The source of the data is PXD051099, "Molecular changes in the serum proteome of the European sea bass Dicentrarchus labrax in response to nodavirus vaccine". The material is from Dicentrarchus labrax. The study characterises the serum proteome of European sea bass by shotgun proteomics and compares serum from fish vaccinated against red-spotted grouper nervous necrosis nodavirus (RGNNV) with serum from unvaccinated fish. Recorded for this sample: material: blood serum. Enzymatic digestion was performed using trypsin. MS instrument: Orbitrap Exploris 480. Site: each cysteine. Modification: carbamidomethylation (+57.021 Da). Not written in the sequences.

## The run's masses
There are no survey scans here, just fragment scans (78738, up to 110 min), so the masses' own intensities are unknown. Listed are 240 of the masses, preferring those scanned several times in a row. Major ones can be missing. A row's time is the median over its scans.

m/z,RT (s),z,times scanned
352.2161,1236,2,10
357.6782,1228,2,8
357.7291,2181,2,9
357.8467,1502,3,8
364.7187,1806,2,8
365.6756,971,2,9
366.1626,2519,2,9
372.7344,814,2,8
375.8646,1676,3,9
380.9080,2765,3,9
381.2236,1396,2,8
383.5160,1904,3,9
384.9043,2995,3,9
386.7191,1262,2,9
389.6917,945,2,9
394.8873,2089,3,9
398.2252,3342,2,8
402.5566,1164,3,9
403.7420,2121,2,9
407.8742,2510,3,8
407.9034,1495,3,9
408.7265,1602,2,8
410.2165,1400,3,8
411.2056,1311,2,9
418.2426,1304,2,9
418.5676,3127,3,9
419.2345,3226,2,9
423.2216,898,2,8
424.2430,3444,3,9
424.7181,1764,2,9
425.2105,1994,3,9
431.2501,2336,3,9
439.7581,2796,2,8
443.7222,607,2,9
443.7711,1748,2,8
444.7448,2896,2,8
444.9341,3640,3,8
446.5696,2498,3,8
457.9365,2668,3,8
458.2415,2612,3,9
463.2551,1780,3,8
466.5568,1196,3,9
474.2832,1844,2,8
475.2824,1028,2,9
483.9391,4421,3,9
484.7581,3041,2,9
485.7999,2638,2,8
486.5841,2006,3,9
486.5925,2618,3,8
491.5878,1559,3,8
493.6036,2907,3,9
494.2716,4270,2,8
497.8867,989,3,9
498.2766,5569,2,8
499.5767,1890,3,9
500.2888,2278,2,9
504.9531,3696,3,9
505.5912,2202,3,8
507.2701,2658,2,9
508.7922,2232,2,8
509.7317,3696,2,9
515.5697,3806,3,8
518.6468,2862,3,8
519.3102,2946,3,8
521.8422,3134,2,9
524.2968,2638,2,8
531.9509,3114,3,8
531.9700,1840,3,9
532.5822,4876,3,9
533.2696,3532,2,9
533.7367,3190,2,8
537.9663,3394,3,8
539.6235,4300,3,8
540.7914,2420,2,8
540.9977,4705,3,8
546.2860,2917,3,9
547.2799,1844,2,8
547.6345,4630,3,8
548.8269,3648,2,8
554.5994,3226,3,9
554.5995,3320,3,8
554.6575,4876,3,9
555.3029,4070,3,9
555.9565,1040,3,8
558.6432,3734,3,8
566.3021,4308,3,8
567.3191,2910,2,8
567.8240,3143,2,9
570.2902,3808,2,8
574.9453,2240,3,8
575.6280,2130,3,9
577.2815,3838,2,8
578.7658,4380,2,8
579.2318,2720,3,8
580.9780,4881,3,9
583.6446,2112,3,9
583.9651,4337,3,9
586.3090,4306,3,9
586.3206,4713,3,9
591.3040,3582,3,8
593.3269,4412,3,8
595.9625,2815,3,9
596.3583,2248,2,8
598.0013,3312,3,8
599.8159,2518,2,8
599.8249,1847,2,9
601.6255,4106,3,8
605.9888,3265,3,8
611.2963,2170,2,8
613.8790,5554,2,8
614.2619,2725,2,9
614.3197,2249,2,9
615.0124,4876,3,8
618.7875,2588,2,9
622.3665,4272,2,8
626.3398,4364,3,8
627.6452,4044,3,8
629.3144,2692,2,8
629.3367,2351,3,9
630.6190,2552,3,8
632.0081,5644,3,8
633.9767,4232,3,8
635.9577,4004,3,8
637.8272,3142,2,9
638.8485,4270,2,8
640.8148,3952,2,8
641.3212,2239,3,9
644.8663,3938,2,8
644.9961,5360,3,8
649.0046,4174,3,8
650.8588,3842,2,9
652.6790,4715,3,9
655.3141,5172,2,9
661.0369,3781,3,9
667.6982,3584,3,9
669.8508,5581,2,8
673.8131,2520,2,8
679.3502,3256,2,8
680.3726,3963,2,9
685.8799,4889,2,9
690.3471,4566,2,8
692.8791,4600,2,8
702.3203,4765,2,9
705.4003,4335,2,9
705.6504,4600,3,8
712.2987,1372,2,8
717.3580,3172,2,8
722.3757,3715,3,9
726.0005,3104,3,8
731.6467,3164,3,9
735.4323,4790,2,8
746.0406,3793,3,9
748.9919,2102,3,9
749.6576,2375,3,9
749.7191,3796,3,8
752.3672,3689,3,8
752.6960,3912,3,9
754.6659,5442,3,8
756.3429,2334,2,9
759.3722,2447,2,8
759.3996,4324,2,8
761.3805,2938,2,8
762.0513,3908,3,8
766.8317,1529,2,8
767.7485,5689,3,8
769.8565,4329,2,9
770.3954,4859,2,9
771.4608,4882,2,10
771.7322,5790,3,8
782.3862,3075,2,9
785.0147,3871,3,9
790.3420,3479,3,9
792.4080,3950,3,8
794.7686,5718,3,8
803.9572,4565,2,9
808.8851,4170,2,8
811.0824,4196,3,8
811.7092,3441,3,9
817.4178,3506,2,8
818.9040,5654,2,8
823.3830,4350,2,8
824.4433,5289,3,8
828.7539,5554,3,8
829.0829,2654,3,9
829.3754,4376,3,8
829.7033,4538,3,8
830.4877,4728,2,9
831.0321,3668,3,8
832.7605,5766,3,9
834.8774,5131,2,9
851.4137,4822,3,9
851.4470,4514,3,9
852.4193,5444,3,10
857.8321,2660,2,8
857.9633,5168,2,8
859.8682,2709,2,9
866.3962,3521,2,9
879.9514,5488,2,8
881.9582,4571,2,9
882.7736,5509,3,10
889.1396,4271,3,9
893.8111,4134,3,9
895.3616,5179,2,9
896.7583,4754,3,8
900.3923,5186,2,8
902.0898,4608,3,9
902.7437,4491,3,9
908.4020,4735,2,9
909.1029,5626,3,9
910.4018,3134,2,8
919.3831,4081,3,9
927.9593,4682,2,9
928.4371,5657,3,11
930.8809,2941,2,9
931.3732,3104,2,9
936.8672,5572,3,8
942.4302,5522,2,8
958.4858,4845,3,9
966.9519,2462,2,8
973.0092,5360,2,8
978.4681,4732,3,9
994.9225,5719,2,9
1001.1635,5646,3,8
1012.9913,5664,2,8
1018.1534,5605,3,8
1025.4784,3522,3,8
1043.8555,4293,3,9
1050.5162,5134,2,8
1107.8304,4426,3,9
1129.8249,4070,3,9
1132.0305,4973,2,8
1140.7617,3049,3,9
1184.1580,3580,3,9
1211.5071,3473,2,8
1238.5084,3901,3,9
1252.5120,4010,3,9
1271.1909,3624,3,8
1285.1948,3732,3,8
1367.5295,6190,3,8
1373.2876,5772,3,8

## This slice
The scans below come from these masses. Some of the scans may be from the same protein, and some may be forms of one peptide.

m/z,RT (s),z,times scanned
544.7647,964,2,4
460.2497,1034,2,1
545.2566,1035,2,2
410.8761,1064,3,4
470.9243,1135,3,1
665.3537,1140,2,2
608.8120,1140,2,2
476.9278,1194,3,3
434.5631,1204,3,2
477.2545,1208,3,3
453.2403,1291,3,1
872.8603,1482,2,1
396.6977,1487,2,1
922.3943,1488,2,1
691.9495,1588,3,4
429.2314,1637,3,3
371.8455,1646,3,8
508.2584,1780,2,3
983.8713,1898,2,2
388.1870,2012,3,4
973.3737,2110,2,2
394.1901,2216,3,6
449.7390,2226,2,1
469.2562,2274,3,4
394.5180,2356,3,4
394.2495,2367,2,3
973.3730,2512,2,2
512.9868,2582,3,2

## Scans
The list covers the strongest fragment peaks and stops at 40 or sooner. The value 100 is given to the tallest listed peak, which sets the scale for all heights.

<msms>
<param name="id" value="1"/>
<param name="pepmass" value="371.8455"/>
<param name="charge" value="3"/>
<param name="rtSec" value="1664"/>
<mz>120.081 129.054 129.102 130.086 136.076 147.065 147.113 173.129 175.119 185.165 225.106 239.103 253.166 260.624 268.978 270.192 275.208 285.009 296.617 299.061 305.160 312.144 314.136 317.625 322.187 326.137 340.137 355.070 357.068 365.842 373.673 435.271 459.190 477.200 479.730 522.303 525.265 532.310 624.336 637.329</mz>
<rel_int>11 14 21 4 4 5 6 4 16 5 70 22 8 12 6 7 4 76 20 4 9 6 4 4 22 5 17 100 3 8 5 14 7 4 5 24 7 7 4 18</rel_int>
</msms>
Fragment ions: F immonium = 120.081, y1 = 175.119, y2-H2O = 270.192, precursor-H2O 3+ = 365.842, y3 = 435.271, y4 = 522.303
Peptide matches:
1. SSDSNTSFLR - tentative
Protein: Ankyrin 2a, neuronal (A0A8C4IS79), if the peptide is right

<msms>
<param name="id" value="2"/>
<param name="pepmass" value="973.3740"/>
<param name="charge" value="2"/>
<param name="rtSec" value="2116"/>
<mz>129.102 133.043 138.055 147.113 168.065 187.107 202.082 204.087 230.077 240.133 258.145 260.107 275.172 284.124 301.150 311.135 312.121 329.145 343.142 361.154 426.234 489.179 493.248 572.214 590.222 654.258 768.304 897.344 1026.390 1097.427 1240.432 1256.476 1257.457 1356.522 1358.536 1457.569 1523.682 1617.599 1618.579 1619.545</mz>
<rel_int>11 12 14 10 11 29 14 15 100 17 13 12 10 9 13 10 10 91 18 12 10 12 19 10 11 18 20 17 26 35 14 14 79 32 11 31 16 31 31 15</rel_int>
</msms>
Fragment ions: y1-H2O = 129.102, C(cam) immonium = 133.043, y1 = 147.113, a2 = 202.082, b2 = 230.077, y2-NH3 = 258.145, VC internal = 260.107, y2 = 275.172, a3 = 301.150, b3-H2O = 311.135, b3-NH3 = 312.121, b3 = 329.145, VCT-H2O internal = 343.142, VCT internal = 361.154, b4 = 489.179, y4 = 493.248, b5-H2O = 572.214, b5 = 590.222, y6 = 768.304, y7 = 897.344, y8 = 1026.390, y9 = 1097.427, y10-NH3 = 1240.432, y10 = 1257.457, y11 = 1356.522, y12 = 1457.569, y13 = 1617.599
Peptide matches:
1. NDVCTVCAEEN[Deamidated]CSMQK - fairly confident
2. NDVCTVCAEENCSMQ[Deamidated]K - doubtful
Protein: NTR domain-containing protein (A0A8C4F0G1)

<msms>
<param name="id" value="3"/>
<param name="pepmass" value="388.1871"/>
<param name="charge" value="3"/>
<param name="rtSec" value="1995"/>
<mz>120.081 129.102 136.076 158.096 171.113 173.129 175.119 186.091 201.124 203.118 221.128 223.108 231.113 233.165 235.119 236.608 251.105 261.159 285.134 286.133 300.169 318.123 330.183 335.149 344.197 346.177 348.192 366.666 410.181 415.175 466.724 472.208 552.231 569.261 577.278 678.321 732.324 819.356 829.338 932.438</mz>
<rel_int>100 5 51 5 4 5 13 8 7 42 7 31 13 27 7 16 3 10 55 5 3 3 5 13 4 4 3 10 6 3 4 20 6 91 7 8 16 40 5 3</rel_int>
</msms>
Fragment ions: F immonium = 120.081, Y immonium = 136.076, LS-CO internal = 173.129, y1 = 175.119, LS internal = 201.124, a2 = 203.118, SY-CO internal = 223.108, b2 = 231.113, FL-CO internal = 233.165, PH internal = 235.119, y3 2+ = 236.608, SY internal = 251.105, FL internal = 261.159, y4 2+ = 285.134, y2-NH3 = 318.123, FLS-H2O internal = 330.183, y2 = 335.149, b3 = 344.197, FLS internal = 348.192, y5 2+ = 366.666, y6 2+ = 410.181, y7 2+ = 466.724, y3 = 472.208, y4-NH3 = 552.231, y4 = 569.261, y5 = 732.324, y6 = 819.356, y7 = 932.438
Peptide matches:
1. T[Dehydrated]FLSYPHCR - fairly confident
Protein: NTR domain-containing protein (A0A8C4F0G1)

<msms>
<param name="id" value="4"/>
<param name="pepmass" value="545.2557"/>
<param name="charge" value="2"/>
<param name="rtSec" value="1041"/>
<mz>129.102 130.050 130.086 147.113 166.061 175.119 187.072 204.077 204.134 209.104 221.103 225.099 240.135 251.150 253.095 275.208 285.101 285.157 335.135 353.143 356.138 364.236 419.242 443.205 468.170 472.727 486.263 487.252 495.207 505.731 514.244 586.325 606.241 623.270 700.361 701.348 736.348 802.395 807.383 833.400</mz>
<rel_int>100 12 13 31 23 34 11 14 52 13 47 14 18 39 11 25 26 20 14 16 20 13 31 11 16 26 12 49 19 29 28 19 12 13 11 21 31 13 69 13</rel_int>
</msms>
Fragment ions: y1-H2O = 129.102, y1-NH3 = 130.086, y1 = 147.113, b2 = 187.072, y2 = 204.134, y5 = 487.252, y6 = 586.325, y7 = 701.348, y8 = 802.395
Peptide matches:
1. EGTTDVGPQ[Deamidated]GK - fairly confident
Protein: NTR domain-containing protein (A0A8C4F0G1)

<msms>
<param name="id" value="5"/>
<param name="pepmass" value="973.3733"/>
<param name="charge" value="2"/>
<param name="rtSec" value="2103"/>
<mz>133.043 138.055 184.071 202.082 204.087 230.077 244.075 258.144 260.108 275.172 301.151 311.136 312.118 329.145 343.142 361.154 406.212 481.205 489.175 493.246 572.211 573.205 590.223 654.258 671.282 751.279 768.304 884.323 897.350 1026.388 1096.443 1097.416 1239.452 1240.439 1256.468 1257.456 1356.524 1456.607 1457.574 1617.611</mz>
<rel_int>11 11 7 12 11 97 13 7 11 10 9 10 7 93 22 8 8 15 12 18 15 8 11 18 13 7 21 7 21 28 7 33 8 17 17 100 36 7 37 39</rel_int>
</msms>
The same precursor as scan 2 and at about the same time. The peaks in common include scan 2's y6, y7, y8, y9, y10, y11, y12 and y13.
Fragment ions: C(cam) immonium = 133.043, a2 = 202.082, b2 = 230.077, y2-NH3 = 258.144, VC internal = 260.108, y2 = 275.172, a3 = 301.151, b3-H2O = 311.136, b3-NH3 = 312.118, b3 = 329.145, VCT-H2O internal = 343.142, VCT internal = 361.154, y3 = 406.212, b4 = 489.175, y4 = 493.246, b5-H2O = 572.211, b5-NH3 = 573.205, b5 = 590.223, b6-H2O = 671.282, y6-NH3 = 751.279, y6 = 768.304, y7 = 897.350, y8 = 1026.388, y9 = 1097.416, y10-H2O = 1239.452, y10-NH3 = 1240.439, y10 = 1257.456, y11 = 1356.524, y12 = 1457.574, y13 = 1617.611
Peptide matches:
1. NDVCTVCAEEN[Deamidated]CSMQK - fairly confident
Protein: NTR domain-containing protein (A0A8C4F0G1)

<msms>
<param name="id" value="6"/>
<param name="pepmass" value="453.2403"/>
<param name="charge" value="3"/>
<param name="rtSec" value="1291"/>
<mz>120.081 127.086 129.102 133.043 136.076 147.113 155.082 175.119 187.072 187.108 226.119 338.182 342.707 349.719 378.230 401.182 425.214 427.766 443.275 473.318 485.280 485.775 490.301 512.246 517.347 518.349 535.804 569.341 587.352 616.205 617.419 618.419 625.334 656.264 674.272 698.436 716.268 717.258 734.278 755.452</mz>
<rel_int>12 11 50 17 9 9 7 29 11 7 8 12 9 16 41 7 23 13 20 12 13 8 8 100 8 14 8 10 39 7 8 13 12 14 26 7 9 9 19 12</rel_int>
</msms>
Fragment ions: y1 = 175.119, b2 = 187.072, y6 2+ = 349.719, y7 2+ = 378.230, y8 2+ = 427.766, y4 = 473.318, y9 2+ = 485.280, y10 2+ = 535.804, y6 = 698.436, y7 = 755.452
Peptide matches:
1. EGTTDVGPQGKLR - confident
Protein: NTR domain-containing protein (A0A8C4F0G1)
Probably mixed in: CNDKDTLSSYR, 3+, precursor 453.54. Ions: y2 = 338.182, y3 = 425.214, y4 = 512.246, y5 = 625.334, b6 = 734.278

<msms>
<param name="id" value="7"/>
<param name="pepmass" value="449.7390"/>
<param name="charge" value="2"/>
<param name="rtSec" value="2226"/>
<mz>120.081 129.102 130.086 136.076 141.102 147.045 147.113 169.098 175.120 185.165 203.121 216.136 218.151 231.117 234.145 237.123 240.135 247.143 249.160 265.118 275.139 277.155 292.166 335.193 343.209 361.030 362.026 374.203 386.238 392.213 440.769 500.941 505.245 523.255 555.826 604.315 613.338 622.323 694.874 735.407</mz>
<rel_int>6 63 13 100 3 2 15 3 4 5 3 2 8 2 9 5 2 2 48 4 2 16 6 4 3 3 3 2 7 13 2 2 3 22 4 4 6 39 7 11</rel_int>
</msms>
Fragment ions: y1-H2O = 129.102, y1-NH3 = 130.086, Y immonium = 136.076, y1 = 147.113, VM-CO internal = 203.121, y2-H2O = 216.136, VM internal = 231.117, y2 = 234.145, a2 = 249.160, b2 = 277.155, y3 = 335.193, y4-H2O = 374.203, y4 = 392.213, y5-H2O = 505.245, y5 = 523.255, y6-H2O = 604.315, y6 = 622.323, y7 = 735.407
Peptide matches:
1. YLVMGTSK - confident
Protein: NTR domain-containing protein (A0A8C4F0G1)

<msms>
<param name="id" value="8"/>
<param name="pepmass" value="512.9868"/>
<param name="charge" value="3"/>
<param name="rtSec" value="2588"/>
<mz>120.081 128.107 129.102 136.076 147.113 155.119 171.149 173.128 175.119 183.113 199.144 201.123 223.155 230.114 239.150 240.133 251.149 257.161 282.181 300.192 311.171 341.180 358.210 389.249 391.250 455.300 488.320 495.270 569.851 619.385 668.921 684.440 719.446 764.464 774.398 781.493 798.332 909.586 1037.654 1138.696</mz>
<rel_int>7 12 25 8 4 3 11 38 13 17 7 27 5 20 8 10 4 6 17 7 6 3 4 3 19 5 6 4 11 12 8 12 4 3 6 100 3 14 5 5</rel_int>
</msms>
Fragment ions: VV-CO internal = 171.149, a2 = 173.128, y1 = 175.119, b2-H2O = 183.113, VV internal = 199.144, b2 = 201.123, TQ internal = 230.114, QK internal = 257.161, b3-H2O = 282.181, b3 = 300.192, TQK internal = 358.210, y3 = 389.249, y7 2+ = 391.250, y8 2+ = 455.300, y4 = 488.320, y10 2+ = 569.851, y11 2+ = 619.385, y12 2+ = 668.921, y6 = 684.440, y13 2+ = 719.446, y7-NH3 = 764.464, y7 = 781.493, y8 = 909.586, y9 = 1037.654, y10 = 1138.696
Peptide matches:
1. VTVVTQKPPVVTLR - confident
Protein: Ig-like domain-containing protein (A0A8P4K4Q5)

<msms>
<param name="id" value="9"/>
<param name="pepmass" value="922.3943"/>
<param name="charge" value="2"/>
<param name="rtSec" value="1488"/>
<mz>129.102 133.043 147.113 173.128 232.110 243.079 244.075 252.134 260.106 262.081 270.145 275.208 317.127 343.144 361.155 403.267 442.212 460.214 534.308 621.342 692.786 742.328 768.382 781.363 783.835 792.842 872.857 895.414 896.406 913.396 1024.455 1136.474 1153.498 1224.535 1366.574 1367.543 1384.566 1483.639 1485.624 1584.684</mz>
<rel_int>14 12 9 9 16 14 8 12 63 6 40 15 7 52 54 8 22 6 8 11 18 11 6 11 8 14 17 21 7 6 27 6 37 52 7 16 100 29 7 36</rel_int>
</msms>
Fragment ions: y1-H2O = 129.102, C(cam) immonium = 133.043, y1 = 147.113, a2 = 232.110, b2 = 260.106, y2 = 275.208, b3-H2O = 343.144, b3 = 361.155, y3 = 403.267, b4-H2O = 442.212, y4 = 534.308, y5 = 621.342, y11 2+ = 692.786, y12 2+ = 742.328, y6 = 781.363, y13-H2O 2+ = 783.835, y13 2+ = 792.842, y14 2+ = 872.857, y7 = 895.414, precursor-H2O 2+ = 913.396, y8 = 1024.455, y9-NH3 = 1136.474, y9 = 1153.498, y10 = 1224.535, y11-NH3 = 1367.543, y11 = 1384.566, y12 = 1483.639, y13 = 1584.684
Peptide matches:
1. VCTVCAEENCSMQKK - confident
Protein: NTR domain-containing protein (A0A8C4F0G1)

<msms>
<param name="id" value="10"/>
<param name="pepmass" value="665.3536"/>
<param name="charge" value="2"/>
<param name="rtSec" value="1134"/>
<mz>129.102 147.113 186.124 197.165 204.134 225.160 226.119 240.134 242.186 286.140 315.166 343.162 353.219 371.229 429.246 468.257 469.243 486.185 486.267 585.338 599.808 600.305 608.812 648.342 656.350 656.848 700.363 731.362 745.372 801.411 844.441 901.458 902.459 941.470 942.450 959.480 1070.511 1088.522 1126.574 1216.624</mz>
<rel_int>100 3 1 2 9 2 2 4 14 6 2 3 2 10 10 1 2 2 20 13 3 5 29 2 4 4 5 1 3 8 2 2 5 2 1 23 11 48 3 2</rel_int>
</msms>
Fragment ions: y1-H2O = 129.102, y1 = 147.113, y2-H2O = 186.124, y2 = 204.134, b2-NH3 = 225.160, PQ internal = 226.119, b2 = 242.186, y3-NH3 = 315.166, b3-H2O = 353.219, b3 = 371.229, y4 = 429.246, y5-NH3 = 469.243, y5 = 486.267, y6 = 585.338, y12-H2O 2+ = 599.808, y12-NH3 2+ = 600.305, y12 2+ = 608.812, precursor-H2O 2+ = 656.350, precursor-NH3 2+ = 656.848, y7 = 700.363, b7 = 745.372, y8 = 801.411, b8 = 844.441, b9 = 901.458, y9 = 902.459, y10-H2O = 941.470, y10-NH3 = 942.450, y10 = 959.480, y11-H2O = 1070.511, y11 = 1088.522, b11 = 1126.574, y12 = 1216.624
Peptide matches:
1. IKEGTTDVGPQGK - confident
Protein: NTR domain-containing protein (A0A8C4F0G1)

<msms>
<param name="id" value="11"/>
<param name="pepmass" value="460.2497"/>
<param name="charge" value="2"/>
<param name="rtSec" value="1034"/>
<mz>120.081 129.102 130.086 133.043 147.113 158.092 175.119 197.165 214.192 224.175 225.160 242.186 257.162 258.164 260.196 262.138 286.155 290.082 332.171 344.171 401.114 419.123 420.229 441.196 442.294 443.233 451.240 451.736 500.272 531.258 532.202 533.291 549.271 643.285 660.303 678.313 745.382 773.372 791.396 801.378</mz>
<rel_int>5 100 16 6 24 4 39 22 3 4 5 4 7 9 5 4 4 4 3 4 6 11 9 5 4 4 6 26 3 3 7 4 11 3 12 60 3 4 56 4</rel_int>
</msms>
Fragment ions: y1-H2O = 129.102, y1-NH3 = 130.086, C(cam) immonium = 133.043, y1 = 147.113, a2 = 214.192, b2-H2O = 224.175, b2-NH3 = 225.160, b2 = 242.186, y2 = 260.196, EC internal = 290.082, EEC-H2O internal = 401.114, EEC internal = 419.123, y3 = 420.229, precursor-H2O 2+ = 451.240, precursor-NH3 2+ = 451.736, b4 = 500.272, y4-H2O = 531.258, y4 = 549.271, b5 = 660.303, y5 = 678.313, y6 = 791.396
Peptide matches:
1. KIEECLK - confident
Protein: Poly [ADP-ribose] polymerase (parp2, A0A8P4KBH5)

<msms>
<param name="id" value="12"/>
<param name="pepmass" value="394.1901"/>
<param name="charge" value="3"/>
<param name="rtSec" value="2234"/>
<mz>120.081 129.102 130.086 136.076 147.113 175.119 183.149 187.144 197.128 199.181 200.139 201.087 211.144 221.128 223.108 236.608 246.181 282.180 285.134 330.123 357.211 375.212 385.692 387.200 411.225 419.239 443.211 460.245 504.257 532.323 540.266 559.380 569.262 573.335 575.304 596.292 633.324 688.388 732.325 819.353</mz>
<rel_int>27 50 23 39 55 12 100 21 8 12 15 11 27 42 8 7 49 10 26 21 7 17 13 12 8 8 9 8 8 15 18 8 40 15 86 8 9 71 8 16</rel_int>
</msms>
Relative to scan 3, the neutral mass is about 18.01 Da heavier. The peaks in common include scan 3's y1, y3 2+, y4, y4 2+, y5 and y6.
Fragment ions: F immonium = 120.081, Y immonium = 136.076, y1 = 175.119, a2 = 221.128, y3 2+ = 236.608, y4 2+ = 285.134, y4 = 569.262, y5 = 732.325, y6 = 819.353
Peptide matches:
1. TFLSYPHCR - confident
Protein: NTR domain-containing protein (A0A8C4F0G1)

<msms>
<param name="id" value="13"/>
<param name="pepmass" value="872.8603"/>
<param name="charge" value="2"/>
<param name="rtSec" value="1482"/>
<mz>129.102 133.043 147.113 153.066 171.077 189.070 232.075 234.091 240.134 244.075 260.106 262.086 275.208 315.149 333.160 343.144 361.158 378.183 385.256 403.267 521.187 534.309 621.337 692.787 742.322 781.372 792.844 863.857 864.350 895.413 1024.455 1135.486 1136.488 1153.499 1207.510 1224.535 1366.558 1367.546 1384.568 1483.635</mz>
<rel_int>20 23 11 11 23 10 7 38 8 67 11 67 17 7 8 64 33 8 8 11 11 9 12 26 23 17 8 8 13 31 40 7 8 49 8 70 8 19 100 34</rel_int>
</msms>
Against scan 9, the neutral mass is about 99.07 Da lighter. Recurring here: scan 9's y8, y9, y10, y11, y11 2+, y12, y12 2+ and y13 2+. Shifted by that mass: scan 9's b3 to 262.086 (b2 here).
Fragment ions: y1-H2O = 129.102, a1 = 133.043, y1 = 147.113, CA internal = 232.075, a2 = 234.091, b2-H2O = 244.075, VC internal = 260.106, b2 = 262.086, y2 = 275.208, a3 = 333.160, b3-H2O = 343.144, b3 = 361.158, y3-H2O = 385.256, y3 = 403.267, b4 = 521.187, y4 = 534.309, y5 = 621.337, y11 2+ = 692.787, y12 2+ = 742.322, y6 = 781.372, y13 2+ = 792.844, precursor-H2O 2+ = 863.857, precursor-NH3 2+ = 864.350, y7 = 895.413, y8 = 1024.455, y9-H2O = 1135.486, y9-H2O iso1 = 1136.488, y9 = 1153.499, y10-NH3 = 1207.510, y10 = 1224.535, y11-H2O = 1366.558, y11-NH3 = 1367.546, y11 = 1384.568, y12 = 1483.635
Peptide matches:
1. CTVCAEENCSMQKK - confident
Protein: NTR domain-containing protein (A0A8C4F0G1)

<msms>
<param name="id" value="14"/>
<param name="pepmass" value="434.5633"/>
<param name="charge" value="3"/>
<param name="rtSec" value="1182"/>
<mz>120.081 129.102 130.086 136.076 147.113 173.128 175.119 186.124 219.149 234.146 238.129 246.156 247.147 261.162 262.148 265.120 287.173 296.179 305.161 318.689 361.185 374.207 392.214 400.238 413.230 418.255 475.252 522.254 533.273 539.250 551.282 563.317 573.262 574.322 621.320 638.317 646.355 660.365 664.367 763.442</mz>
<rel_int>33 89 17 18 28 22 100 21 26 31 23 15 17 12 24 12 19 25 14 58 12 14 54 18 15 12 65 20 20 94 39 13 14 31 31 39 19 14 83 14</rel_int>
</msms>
Against scan 7, the neutral mass is about 403.20 Da heavier. Recurring here: that scan's y1, y2 and y4.
Fragment ions: y1-H2O = 129.102, y1-NH3 = 130.086, Y immonium = 136.076, y1 = 147.113, GK internal = 186.124, y2 = 234.146, TY internal = 265.120, b3 = 287.173, y4-H2O = 374.207, y4 = 392.214, precursor-CH4SO 3+ = 413.230, b9-H2O 2+ = 475.252, b5-H2O = 533.273, y5 = 539.250, b5 = 551.282, y6-CH4SO = 574.322, y6 = 638.317, b6-H2O = 646.355, b6 = 664.367, b7 = 763.442
Peptide matches:
1. TGKTYLVM[Oxidation]GTSK - confident
Protein: NTR domain-containing protein (A0A8C4F0G1)

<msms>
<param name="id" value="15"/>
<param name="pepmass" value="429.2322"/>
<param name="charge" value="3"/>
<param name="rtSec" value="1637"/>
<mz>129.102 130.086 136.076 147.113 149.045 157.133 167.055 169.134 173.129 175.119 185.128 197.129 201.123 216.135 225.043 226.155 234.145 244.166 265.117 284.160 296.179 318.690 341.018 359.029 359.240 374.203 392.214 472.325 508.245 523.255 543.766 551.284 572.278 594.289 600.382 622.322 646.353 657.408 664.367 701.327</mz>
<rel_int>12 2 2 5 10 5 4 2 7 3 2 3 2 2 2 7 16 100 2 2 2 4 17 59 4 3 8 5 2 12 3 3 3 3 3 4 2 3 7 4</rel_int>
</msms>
Compared with scan 14, this peptide measures about 15.99 Da lighter. Shared peaks include that scan's b5, b6, y1, y2 and y4. Moved by the same mass: that scan's y5 to 523.255, y6 to 622.322.
Fragment ions: y1-H2O = 129.102, y1-NH3 = 130.086, Y immonium = 136.076, y1 = 147.113, y2-H2O = 216.135, y2 = 234.145, y4-H2O = 374.203, y4 = 392.214, y5 = 523.255, b5 = 551.284, y6 = 622.322, b6-H2O = 646.353, b6 = 664.367
Peptide matches:
1. TGKTYLVMGTSK - confident
Protein: NTR domain-containing protein (A0A8C4F0G1)

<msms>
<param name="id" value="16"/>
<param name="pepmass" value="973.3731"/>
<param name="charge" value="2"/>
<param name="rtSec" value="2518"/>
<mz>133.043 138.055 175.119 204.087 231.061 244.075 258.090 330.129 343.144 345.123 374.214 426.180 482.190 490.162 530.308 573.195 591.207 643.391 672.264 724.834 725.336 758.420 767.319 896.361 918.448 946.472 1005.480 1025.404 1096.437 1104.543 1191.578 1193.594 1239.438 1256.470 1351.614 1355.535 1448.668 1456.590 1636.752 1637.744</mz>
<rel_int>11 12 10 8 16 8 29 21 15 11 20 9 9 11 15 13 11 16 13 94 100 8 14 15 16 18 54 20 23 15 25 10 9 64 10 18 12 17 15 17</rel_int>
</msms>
Fragment ions: C(cam) immonium = 133.043, b2 = 231.061, b3 = 330.129, b4 = 490.162, b5-H2O = 573.195, b5 = 591.207, b6-H2O = 672.264, y6 = 767.319, y7 = 896.361, y8 = 1025.404, y9 = 1096.437, y10-NH3 = 1239.438, y10 = 1256.470, y11 = 1355.535, y12 = 1456.590
Peptide matches:
1. N[Deamidated]DVCTVCAEENCSMQK - confident
Protein: NTR domain-containing protein (A0A8C4F0G1)

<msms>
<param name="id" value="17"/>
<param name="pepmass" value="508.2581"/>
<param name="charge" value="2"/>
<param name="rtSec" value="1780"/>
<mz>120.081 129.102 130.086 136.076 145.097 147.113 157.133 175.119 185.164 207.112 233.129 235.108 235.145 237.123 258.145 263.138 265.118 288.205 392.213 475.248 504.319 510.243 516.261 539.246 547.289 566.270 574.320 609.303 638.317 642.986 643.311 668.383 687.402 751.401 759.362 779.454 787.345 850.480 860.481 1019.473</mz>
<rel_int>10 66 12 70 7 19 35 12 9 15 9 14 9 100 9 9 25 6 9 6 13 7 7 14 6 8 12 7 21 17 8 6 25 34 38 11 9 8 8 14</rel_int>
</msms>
Compared with scan 14, this peptide measures about 286.17 Da lighter. Recurring here: that scan's y1, y4, y5 and y6. Moved by the same mass: scan 14's b5 to 265.118 (b2 here).
Fragment ions: y1-H2O = 129.102, y1-NH3 = 130.086, Y immonium = 136.076, y1 = 147.113, a2 = 237.123, b2 = 265.118, y4 = 392.213, y5-CH4SO = 475.248, y5 = 539.246, y6-CH4SO = 574.320, y6 = 638.317, y7-CH4SO = 687.402, y7 = 751.401
Peptide matches:
1. TYLVM[Oxidation]GTSK - confident
Protein: NTR domain-containing protein (A0A8C4F0G1)

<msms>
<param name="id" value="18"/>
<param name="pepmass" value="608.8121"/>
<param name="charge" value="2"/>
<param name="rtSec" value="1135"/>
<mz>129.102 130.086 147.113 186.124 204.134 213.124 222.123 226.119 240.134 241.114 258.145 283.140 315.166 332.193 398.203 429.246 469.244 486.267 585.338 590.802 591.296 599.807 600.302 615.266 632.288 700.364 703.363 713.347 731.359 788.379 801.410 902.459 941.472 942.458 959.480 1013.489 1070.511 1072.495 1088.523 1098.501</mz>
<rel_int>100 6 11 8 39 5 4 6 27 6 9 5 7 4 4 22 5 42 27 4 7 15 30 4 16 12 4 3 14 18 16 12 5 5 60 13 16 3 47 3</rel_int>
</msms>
Against scan 10, the neutral mass is about 113.08 Da lighter. Shared peaks include scan 10's y4, y5, y6, y7, y8, y9, y10 and y11. Moved by the same mass: scan 10's b3 to 258.145 (b2 here), b7 to 632.288 (b6 here), b8 to 731.359 (b7 here), b9 to 788.379 (b8 here), b11 to 1013.489 (b10 here).
Fragment ions: y1-H2O = 129.102, y1-NH3 = 130.086, y1 = 147.113, y2-H2O = 186.124, y2 = 204.134, PQ internal = 226.119, b2-H2O = 240.134, b2 = 258.145, GPQ internal = 283.140, b3 = 315.166, y3 = 332.193, b4-H2O = 398.203, y4 = 429.246, y5-NH3 = 469.244, y5 = 486.267, y6 = 585.338, precursor-H2O 2+ = 599.807, precursor-NH3 2+ = 600.302, b6-NH3 = 615.266, b6 = 632.288, y7 = 700.364, a7 = 703.363, b7-H2O = 713.347, b7 = 731.359, b8 = 788.379, y8 = 801.410, y9 = 902.459, y10-H2O = 941.472, y10-NH3 = 942.458, y10 = 959.480, b10 = 1013.489, b11 = 1070.511, y11 = 1088.523
Peptide matches:
1. KEGTTDVGPQGK - confident
Protein: NTR domain-containing protein (A0A8C4F0G1)

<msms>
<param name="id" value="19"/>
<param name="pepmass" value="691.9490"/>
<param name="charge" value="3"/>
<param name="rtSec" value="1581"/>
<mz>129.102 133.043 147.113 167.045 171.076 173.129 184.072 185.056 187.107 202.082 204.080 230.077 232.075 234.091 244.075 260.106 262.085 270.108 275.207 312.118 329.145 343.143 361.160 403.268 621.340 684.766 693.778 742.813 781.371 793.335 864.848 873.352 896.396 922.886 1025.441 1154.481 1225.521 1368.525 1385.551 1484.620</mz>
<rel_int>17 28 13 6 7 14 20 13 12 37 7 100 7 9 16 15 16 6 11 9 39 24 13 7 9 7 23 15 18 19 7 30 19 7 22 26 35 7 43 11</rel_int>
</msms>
Compared with scan 2, the neutral mass is about 128.09 Da heavier. Shared peaks include that scan's b2, b3 and y1. Moved by the same mass: that scan's y2 to 403.268 (y3 here), y4 to 621.340 (y5 here), y6 to 896.396 (y7 here), y7 to 1025.441 (y8 here), y8 to 1154.481 (y9 here).
Fragment ions: y1-H2O = 129.102, C(cam) immonium = 133.043, y1 = 147.113, a2 = 202.082, CA-CO internal = 204.080, b2 = 230.077, CA internal = 232.075, CT-CO internal = 234.091, CT-H2O internal = 244.075, VC internal = 260.106, CT internal = 262.085, y2 = 275.207, b3-NH3 = 312.118, b3 = 329.145, y3 = 403.268, y5 = 621.340, y11-NH3 2+ = 684.766, y12 2+ = 742.813, y6 = 781.371, y13 2+ = 793.335, y14-NH3 2+ = 864.848, y14 2+ = 873.352, y7 = 896.396, y15 2+ = 922.886, y8 = 1025.441, y9 = 1154.481, y10 = 1225.521, y11-NH3 = 1368.525, y11 = 1385.551, y12 = 1484.620
Peptide matches:
1. NDVCTVCAEEN[Deamidated]CSMQKK - confident
Protein: NTR domain-containing protein (A0A8C4F0G1)

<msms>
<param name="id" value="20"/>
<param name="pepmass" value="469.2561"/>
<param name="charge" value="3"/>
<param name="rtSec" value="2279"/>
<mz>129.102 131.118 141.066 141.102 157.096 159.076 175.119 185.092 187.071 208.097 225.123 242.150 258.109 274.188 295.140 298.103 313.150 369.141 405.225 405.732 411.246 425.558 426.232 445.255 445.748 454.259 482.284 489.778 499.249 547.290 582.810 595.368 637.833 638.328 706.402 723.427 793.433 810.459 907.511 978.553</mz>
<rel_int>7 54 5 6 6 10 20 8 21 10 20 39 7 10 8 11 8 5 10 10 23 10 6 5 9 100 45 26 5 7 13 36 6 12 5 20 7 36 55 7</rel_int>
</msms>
Fragment ions: nothing assigned
Peptide matches: no peptide assigned

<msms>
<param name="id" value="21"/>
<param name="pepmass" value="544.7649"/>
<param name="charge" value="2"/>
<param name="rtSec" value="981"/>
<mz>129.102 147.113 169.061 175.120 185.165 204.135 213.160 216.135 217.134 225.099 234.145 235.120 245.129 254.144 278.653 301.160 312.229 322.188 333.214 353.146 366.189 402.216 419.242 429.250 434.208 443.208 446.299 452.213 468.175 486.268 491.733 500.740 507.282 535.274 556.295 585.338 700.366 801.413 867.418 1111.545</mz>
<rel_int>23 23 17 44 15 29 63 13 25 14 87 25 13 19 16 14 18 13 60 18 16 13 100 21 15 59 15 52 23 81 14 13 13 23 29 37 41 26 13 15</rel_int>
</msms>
Relative to scan 4, the neutral mass is about 0.98 Da lighter. Recurring here: scan 4's y1 and y2. Shifted by that mass: scan 4's y5 to 486.268, y6 to 585.338, y7 to 700.366, y8 to 801.413.
Fragment ions: y1-H2O = 129.102, y1 = 147.113, b2-H2O = 169.061, y2 = 204.135, y4 = 429.250, y5 = 486.268, y6 = 585.338, y7 = 700.366, y8 = 801.413
Peptide matches:
1. EGTTDVGPQGK - confident
Protein: NTR domain-containing protein (A0A8C4F0G1)

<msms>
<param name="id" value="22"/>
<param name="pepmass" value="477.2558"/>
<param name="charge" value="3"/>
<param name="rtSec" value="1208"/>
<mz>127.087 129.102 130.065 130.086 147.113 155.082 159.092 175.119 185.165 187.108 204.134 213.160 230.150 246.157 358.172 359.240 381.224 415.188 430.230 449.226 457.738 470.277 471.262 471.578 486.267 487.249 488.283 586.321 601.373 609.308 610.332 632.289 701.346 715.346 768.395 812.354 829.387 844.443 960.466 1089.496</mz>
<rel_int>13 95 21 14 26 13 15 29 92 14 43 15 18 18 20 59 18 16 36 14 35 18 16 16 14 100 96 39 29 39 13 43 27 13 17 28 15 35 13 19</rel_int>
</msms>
Against scan 4, the neutral mass is about 340.25 Da heavier. The peaks in common include that scan's y1, y2, y5, y6 and y7.
Fragment ions: GP-CO internal = 127.087, y1-H2O = 129.102, y1-NH3 = 130.086, y1 = 147.113, GP internal = 155.082, a2 = 185.165, y2-NH3 = 187.108, y2 = 204.134, b2 = 213.160, y4 = 430.230, precursor-NH3 3+ = 471.578, y5 = 487.249, y6 = 586.321, y12 2+ = 609.308, y7 = 701.346, b8 = 844.443, y10 = 960.466
Peptide matches:
1. VIKEGTTDVGPQ[Deamidated]GK - confident
Protein: NTR domain-containing protein (A0A8C4F0G1)

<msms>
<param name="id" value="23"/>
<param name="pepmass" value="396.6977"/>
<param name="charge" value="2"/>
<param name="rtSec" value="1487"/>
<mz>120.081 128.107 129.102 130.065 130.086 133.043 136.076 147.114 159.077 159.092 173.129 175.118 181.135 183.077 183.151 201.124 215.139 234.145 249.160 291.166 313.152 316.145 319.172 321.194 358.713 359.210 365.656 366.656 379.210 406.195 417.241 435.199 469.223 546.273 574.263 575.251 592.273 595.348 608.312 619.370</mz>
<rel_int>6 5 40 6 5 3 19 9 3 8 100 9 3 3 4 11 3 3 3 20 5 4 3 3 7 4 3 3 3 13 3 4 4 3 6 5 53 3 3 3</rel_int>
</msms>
Fragment ions: y1-H2O = 129.102, y1-NH3 = 130.086, y1 = 147.114, W immonium = 159.092, a2 = 173.129, b2 = 201.124, y2 = 234.145, y3 = 291.166, a3 = 359.210, y4 = 406.195, y5-H2O = 574.263, y5-NH3 = 575.251, y5 = 592.273
Peptide matches:
1. TVWDGSK - confident
Protein: Adenylyl cyclase-associated protein (cap1, A0A8C4HAI2)

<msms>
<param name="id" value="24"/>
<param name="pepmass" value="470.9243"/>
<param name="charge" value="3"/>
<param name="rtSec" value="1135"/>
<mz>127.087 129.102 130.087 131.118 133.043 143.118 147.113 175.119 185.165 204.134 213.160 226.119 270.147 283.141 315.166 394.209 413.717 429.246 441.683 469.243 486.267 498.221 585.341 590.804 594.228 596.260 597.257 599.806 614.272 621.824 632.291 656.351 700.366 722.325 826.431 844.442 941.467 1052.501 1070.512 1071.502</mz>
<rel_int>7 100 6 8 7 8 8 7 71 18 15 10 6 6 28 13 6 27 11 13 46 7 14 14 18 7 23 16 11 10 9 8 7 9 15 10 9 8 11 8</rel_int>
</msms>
Fragment ions: y1-H2O = 129.102, y1-NH3 = 130.087, y1 = 147.113, a2 = 185.165, y2 = 204.134, b2 = 213.160, PQ internal = 226.119, GPQ internal = 283.141, y3-NH3 = 315.166, b8 2+ = 413.717, y4 = 429.246, y5-NH3 = 469.243, y5 = 486.267, y6 = 585.341, y12-H2O 2+ = 590.804, y12 2+ = 599.806, y13 2+ = 656.351, y7 = 700.366, b8 = 826.431, y10 = 941.467, y11-H2O = 1052.501, y11 = 1070.512
Peptide matches:
1. VIKEGTT[Dehydrated]DVGPQGK - tentative
2. VIKEGT[Dehydrated]TDVGPQGK - tentative
3. VIKE[Dehydrated]GTTDVGPQGK - doubtful
Protein: NTR domain-containing protein (A0A8C4F0G1)

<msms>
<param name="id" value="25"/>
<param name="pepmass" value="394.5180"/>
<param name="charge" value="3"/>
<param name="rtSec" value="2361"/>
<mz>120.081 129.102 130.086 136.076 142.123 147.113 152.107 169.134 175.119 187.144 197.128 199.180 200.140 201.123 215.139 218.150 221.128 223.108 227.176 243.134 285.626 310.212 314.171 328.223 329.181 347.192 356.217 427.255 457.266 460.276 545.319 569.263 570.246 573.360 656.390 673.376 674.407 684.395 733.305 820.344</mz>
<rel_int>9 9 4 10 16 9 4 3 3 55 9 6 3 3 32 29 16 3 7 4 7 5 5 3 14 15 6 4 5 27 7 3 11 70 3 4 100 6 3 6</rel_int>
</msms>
Fragment ions: F immonium = 120.081, Y immonium = 136.076, a2 = 221.128, y4 2+ = 285.626, y4 = 570.246, y5 = 733.305, y6 = 820.344
Peptide matches:
1. TFLSYPHCR[Deamidated] - doubtful
Protein: NTR domain-containing protein (A0A8C4F0G1), if the peptide is right

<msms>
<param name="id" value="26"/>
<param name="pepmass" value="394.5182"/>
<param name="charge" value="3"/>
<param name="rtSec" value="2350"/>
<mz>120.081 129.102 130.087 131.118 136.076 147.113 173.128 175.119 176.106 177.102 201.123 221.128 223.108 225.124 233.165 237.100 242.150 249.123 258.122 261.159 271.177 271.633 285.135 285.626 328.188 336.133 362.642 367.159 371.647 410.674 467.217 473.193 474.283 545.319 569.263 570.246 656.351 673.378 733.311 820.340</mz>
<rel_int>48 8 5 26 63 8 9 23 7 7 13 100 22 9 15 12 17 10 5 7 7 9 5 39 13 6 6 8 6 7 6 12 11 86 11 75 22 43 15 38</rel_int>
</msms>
Fragment ions: nothing assigned
Peptide matches: none found

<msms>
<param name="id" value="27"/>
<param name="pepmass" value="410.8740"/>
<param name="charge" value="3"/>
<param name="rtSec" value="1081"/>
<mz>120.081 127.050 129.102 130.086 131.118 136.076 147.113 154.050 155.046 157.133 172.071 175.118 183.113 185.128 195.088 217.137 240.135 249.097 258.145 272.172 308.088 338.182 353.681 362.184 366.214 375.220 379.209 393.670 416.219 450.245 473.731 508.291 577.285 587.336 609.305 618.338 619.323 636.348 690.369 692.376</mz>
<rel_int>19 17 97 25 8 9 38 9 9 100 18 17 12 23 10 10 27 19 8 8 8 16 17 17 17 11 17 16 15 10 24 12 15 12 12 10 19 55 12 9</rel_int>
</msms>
Fragment ions: y1-H2O = 129.102, y1-NH3 = 130.086, y1 = 147.113, b2-NH3 = 155.046, b2 = 172.071, y7 2+ = 416.219, y8 2+ = 473.731
Peptide matches:
1. GNIDNDDRIAK - fairly confident
Protein: NTR domain-containing protein (A0A8C4F0G1)

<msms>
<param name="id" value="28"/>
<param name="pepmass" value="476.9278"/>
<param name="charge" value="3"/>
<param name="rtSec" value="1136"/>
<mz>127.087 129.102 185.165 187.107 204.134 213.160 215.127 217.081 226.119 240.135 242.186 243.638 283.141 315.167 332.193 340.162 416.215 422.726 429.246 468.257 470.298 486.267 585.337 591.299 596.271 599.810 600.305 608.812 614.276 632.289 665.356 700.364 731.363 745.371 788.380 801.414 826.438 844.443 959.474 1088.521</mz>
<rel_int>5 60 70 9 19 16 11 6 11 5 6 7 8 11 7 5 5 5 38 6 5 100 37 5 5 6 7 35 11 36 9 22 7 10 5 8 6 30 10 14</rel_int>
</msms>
Against scan 22, this peptide measures about 0.98 Da lighter. Recurring here: that scan's b2, b8 and y2. Moved by the same mass: scan 22's y4 to 429.246, y5 to 486.267, y6 to 585.337, y7 to 700.364, y10 to 959.474.
Fragment ions: y1-H2O = 129.102, a2 = 185.165, y2-NH3 = 187.107, y2 = 204.134, b2 = 213.160, y4 2+ = 215.127, TD internal = 217.081, PQ internal = 226.119, IK internal = 242.186, y5 2+ = 243.638, GPQ internal = 283.141, y3-NH3 = 315.167, y3 = 332.193, GPQG internal = 340.162, KEGT internal = 416.215, b8 2+ = 422.726, y4 = 429.246, b4 = 470.298, y5 = 486.267, y6 = 585.337, y12-H2O 2+ = 599.810, y12-NH3 2+ = 600.305, y12 2+ = 608.812, y13 2+ = 665.356, y7 = 700.364, y8 = 801.414, b8-H2O = 826.438, b8 = 844.443, y10 = 959.474, y11 = 1088.521
Peptide matches:
1. VIKEGTTDVGPQGK - confident
Protein: NTR domain-containing protein (A0A8C4F0G1)

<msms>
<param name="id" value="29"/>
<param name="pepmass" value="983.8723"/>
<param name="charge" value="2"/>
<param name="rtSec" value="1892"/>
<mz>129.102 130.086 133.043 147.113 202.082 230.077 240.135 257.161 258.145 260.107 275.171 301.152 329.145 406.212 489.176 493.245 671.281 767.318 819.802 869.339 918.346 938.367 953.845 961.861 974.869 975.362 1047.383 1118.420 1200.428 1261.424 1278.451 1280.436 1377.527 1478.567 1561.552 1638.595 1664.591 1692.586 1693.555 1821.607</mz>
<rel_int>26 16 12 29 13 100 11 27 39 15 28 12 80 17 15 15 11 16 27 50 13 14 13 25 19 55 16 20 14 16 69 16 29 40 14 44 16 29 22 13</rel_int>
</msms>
Against scan 2, the neutral mass is about 21.00 Da heavier. Shared peaks include that scan's b2, b3, b4, y1, y2 and y4. Shifted by that mass: scan 2's y8 to 1047.383, y9 to 1118.420, y10 to 1278.451, y11 to 1377.527, y12 to 1478.567.
Fragment ions: y1-H2O = 129.102, y1-NH3 = 130.086, C(cam) immonium = 133.043, y1 = 147.113, a2 = 202.082, b2 = 230.077, y2-H2O = 257.161, y2-NH3 = 258.145, VC internal = 260.107, y2 = 275.171, a3 = 301.152, b3 = 329.145, y3 = 406.212, b4 = 489.176, y4 = 493.245, b6-H2O = 671.281, y6 = 767.318, y13 2+ = 819.802, y14 2+ = 869.339, y15-NH3 2+ = 918.346, precursor-H2O 2+ = 974.869, precursor-NH3 2+ = 975.362, y8 = 1047.383, y9 = 1118.420, b10 = 1200.428, y10-NH3 = 1261.424, y10 = 1278.451, y11 = 1377.527, y12 = 1478.567, y13 = 1638.595, b14 = 1692.586
Peptide matches:
1. NDVCTVCAEENCSMQK + a sodium ion in place of a proton (+21.982 Da) (site open) - fairly confident
Protein: NTR domain-containing protein (A0A8C4F0G1)

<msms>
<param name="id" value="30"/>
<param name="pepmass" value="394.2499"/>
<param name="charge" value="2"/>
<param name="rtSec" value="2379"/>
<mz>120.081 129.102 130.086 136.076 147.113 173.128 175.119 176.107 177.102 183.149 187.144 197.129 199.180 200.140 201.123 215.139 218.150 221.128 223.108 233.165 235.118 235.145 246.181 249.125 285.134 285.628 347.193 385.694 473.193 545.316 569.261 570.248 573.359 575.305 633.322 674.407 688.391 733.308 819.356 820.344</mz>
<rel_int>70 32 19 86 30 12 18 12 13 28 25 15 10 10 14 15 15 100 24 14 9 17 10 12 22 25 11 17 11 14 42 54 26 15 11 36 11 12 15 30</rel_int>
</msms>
Fragment ions: nothing assigned
Peptide matches: unidentified

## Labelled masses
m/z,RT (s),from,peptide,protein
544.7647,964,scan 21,EGTTDVGPQGK,NTR domain-containing protein (A0A8C4F0G1)
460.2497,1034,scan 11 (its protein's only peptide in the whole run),KIEECLK,parp2 (rests on one peptide)
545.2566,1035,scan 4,EGTTDVGPQ[Deamidated]GK,NTR domain-containing protein (A0A8C4F0G1)
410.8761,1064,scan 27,GNIDNDDRIAK,NTR domain-containing protein (A0A8C4F0G1)
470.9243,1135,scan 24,VIKEGTT[Dehydrated]DVGPQGK (site uncertain),NTR domain-containing protein (A0A8C4F0G1)
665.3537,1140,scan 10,IKEGTTDVGPQGK,NTR domain-containing protein (A0A8C4F0G1)
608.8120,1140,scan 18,KEGTTDVGPQGK,NTR domain-containing protein (A0A8C4F0G1)
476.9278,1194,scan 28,VIKEGTTDVGPQGK,NTR domain-containing protein (A0A8C4F0G1)
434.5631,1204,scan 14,TGKTYLVM[Oxidation]GTSK,NTR domain-containing protein (A0A8C4F0G1)
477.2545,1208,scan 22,VIKEGTTDVGPQ[Deamidated]GK,NTR domain-containing protein (A0A8C4F0G1)
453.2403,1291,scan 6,EGTTDVGPQGKLR,NTR domain-containing protein (A0A8C4F0G1)
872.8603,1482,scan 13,CTVCAEENCSMQKK,NTR domain-containing protein (A0A8C4F0G1)
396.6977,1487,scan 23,TVWDGSK,cap1
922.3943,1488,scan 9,VCTVCAEENCSMQKK,NTR domain-containing protein (A0A8C4F0G1)
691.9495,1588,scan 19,NDVCTVCAEEN[Deamidated]CSMQKK,NTR domain-containing protein (A0A8C4F0G1)
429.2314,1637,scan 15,TGKTYLVMGTSK,NTR domain-containing protein (A0A8C4F0G1)
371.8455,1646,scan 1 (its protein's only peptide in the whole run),SSDSNTSFLR (only a guess),"Ankyrin 2a, neuronal (A0A8C4IS79), if the peptide is right (rests on one peptide)"
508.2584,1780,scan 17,TYLVM[Oxidation]GTSK,NTR domain-containing protein (A0A8C4F0G1)
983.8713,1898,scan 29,"NDVCTVCAEENCSMQK, carrying a sodium ion in place of a proton (+21.982 Da) at an undetermined site",NTR domain-containing protein (A0A8C4F0G1)
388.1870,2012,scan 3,T[Dehydrated]FLSYPHCR,NTR domain-containing protein (A0A8C4F0G1)
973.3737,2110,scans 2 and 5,NDVCTVCAEEN[Deamidated]CSMQK,NTR domain-containing protein (A0A8C4F0G1)
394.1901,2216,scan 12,TFLSYPHCR,NTR domain-containing protein (A0A8C4F0G1)
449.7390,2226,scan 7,YLVMGTSK,NTR domain-containing protein (A0A8C4F0G1)
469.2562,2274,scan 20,unlabelled,-
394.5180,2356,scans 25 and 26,TFLSYPHCR[Deamidated] (only a guess),"NTR domain-containing protein (A0A8C4F0G1), if the peptide is right"
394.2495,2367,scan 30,unlabelled,-
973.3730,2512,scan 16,N[Deamidated]DVCTVCAEENCSMQK,NTR domain-containing protein (A0A8C4F0G1)
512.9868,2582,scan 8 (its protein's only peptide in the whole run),VTVVTQKPPVVTLR,Ig-like domain-containing protein (A0A8P4K4Q5) (rests on one peptide)

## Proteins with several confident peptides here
- Scans 2, 3, 4, 5, 6, 7, 9, 10, 12, 13, 14, 15, 16, 17, 18, 19, 21, 22, 24, 27, 28 and 29: 14 peptides of NTR domain-containing protein (A0A8C4F0G1). These scans cover residues 306-333, 370-394 and 401-412 of its 425 residues. Scan 25 may belong here too.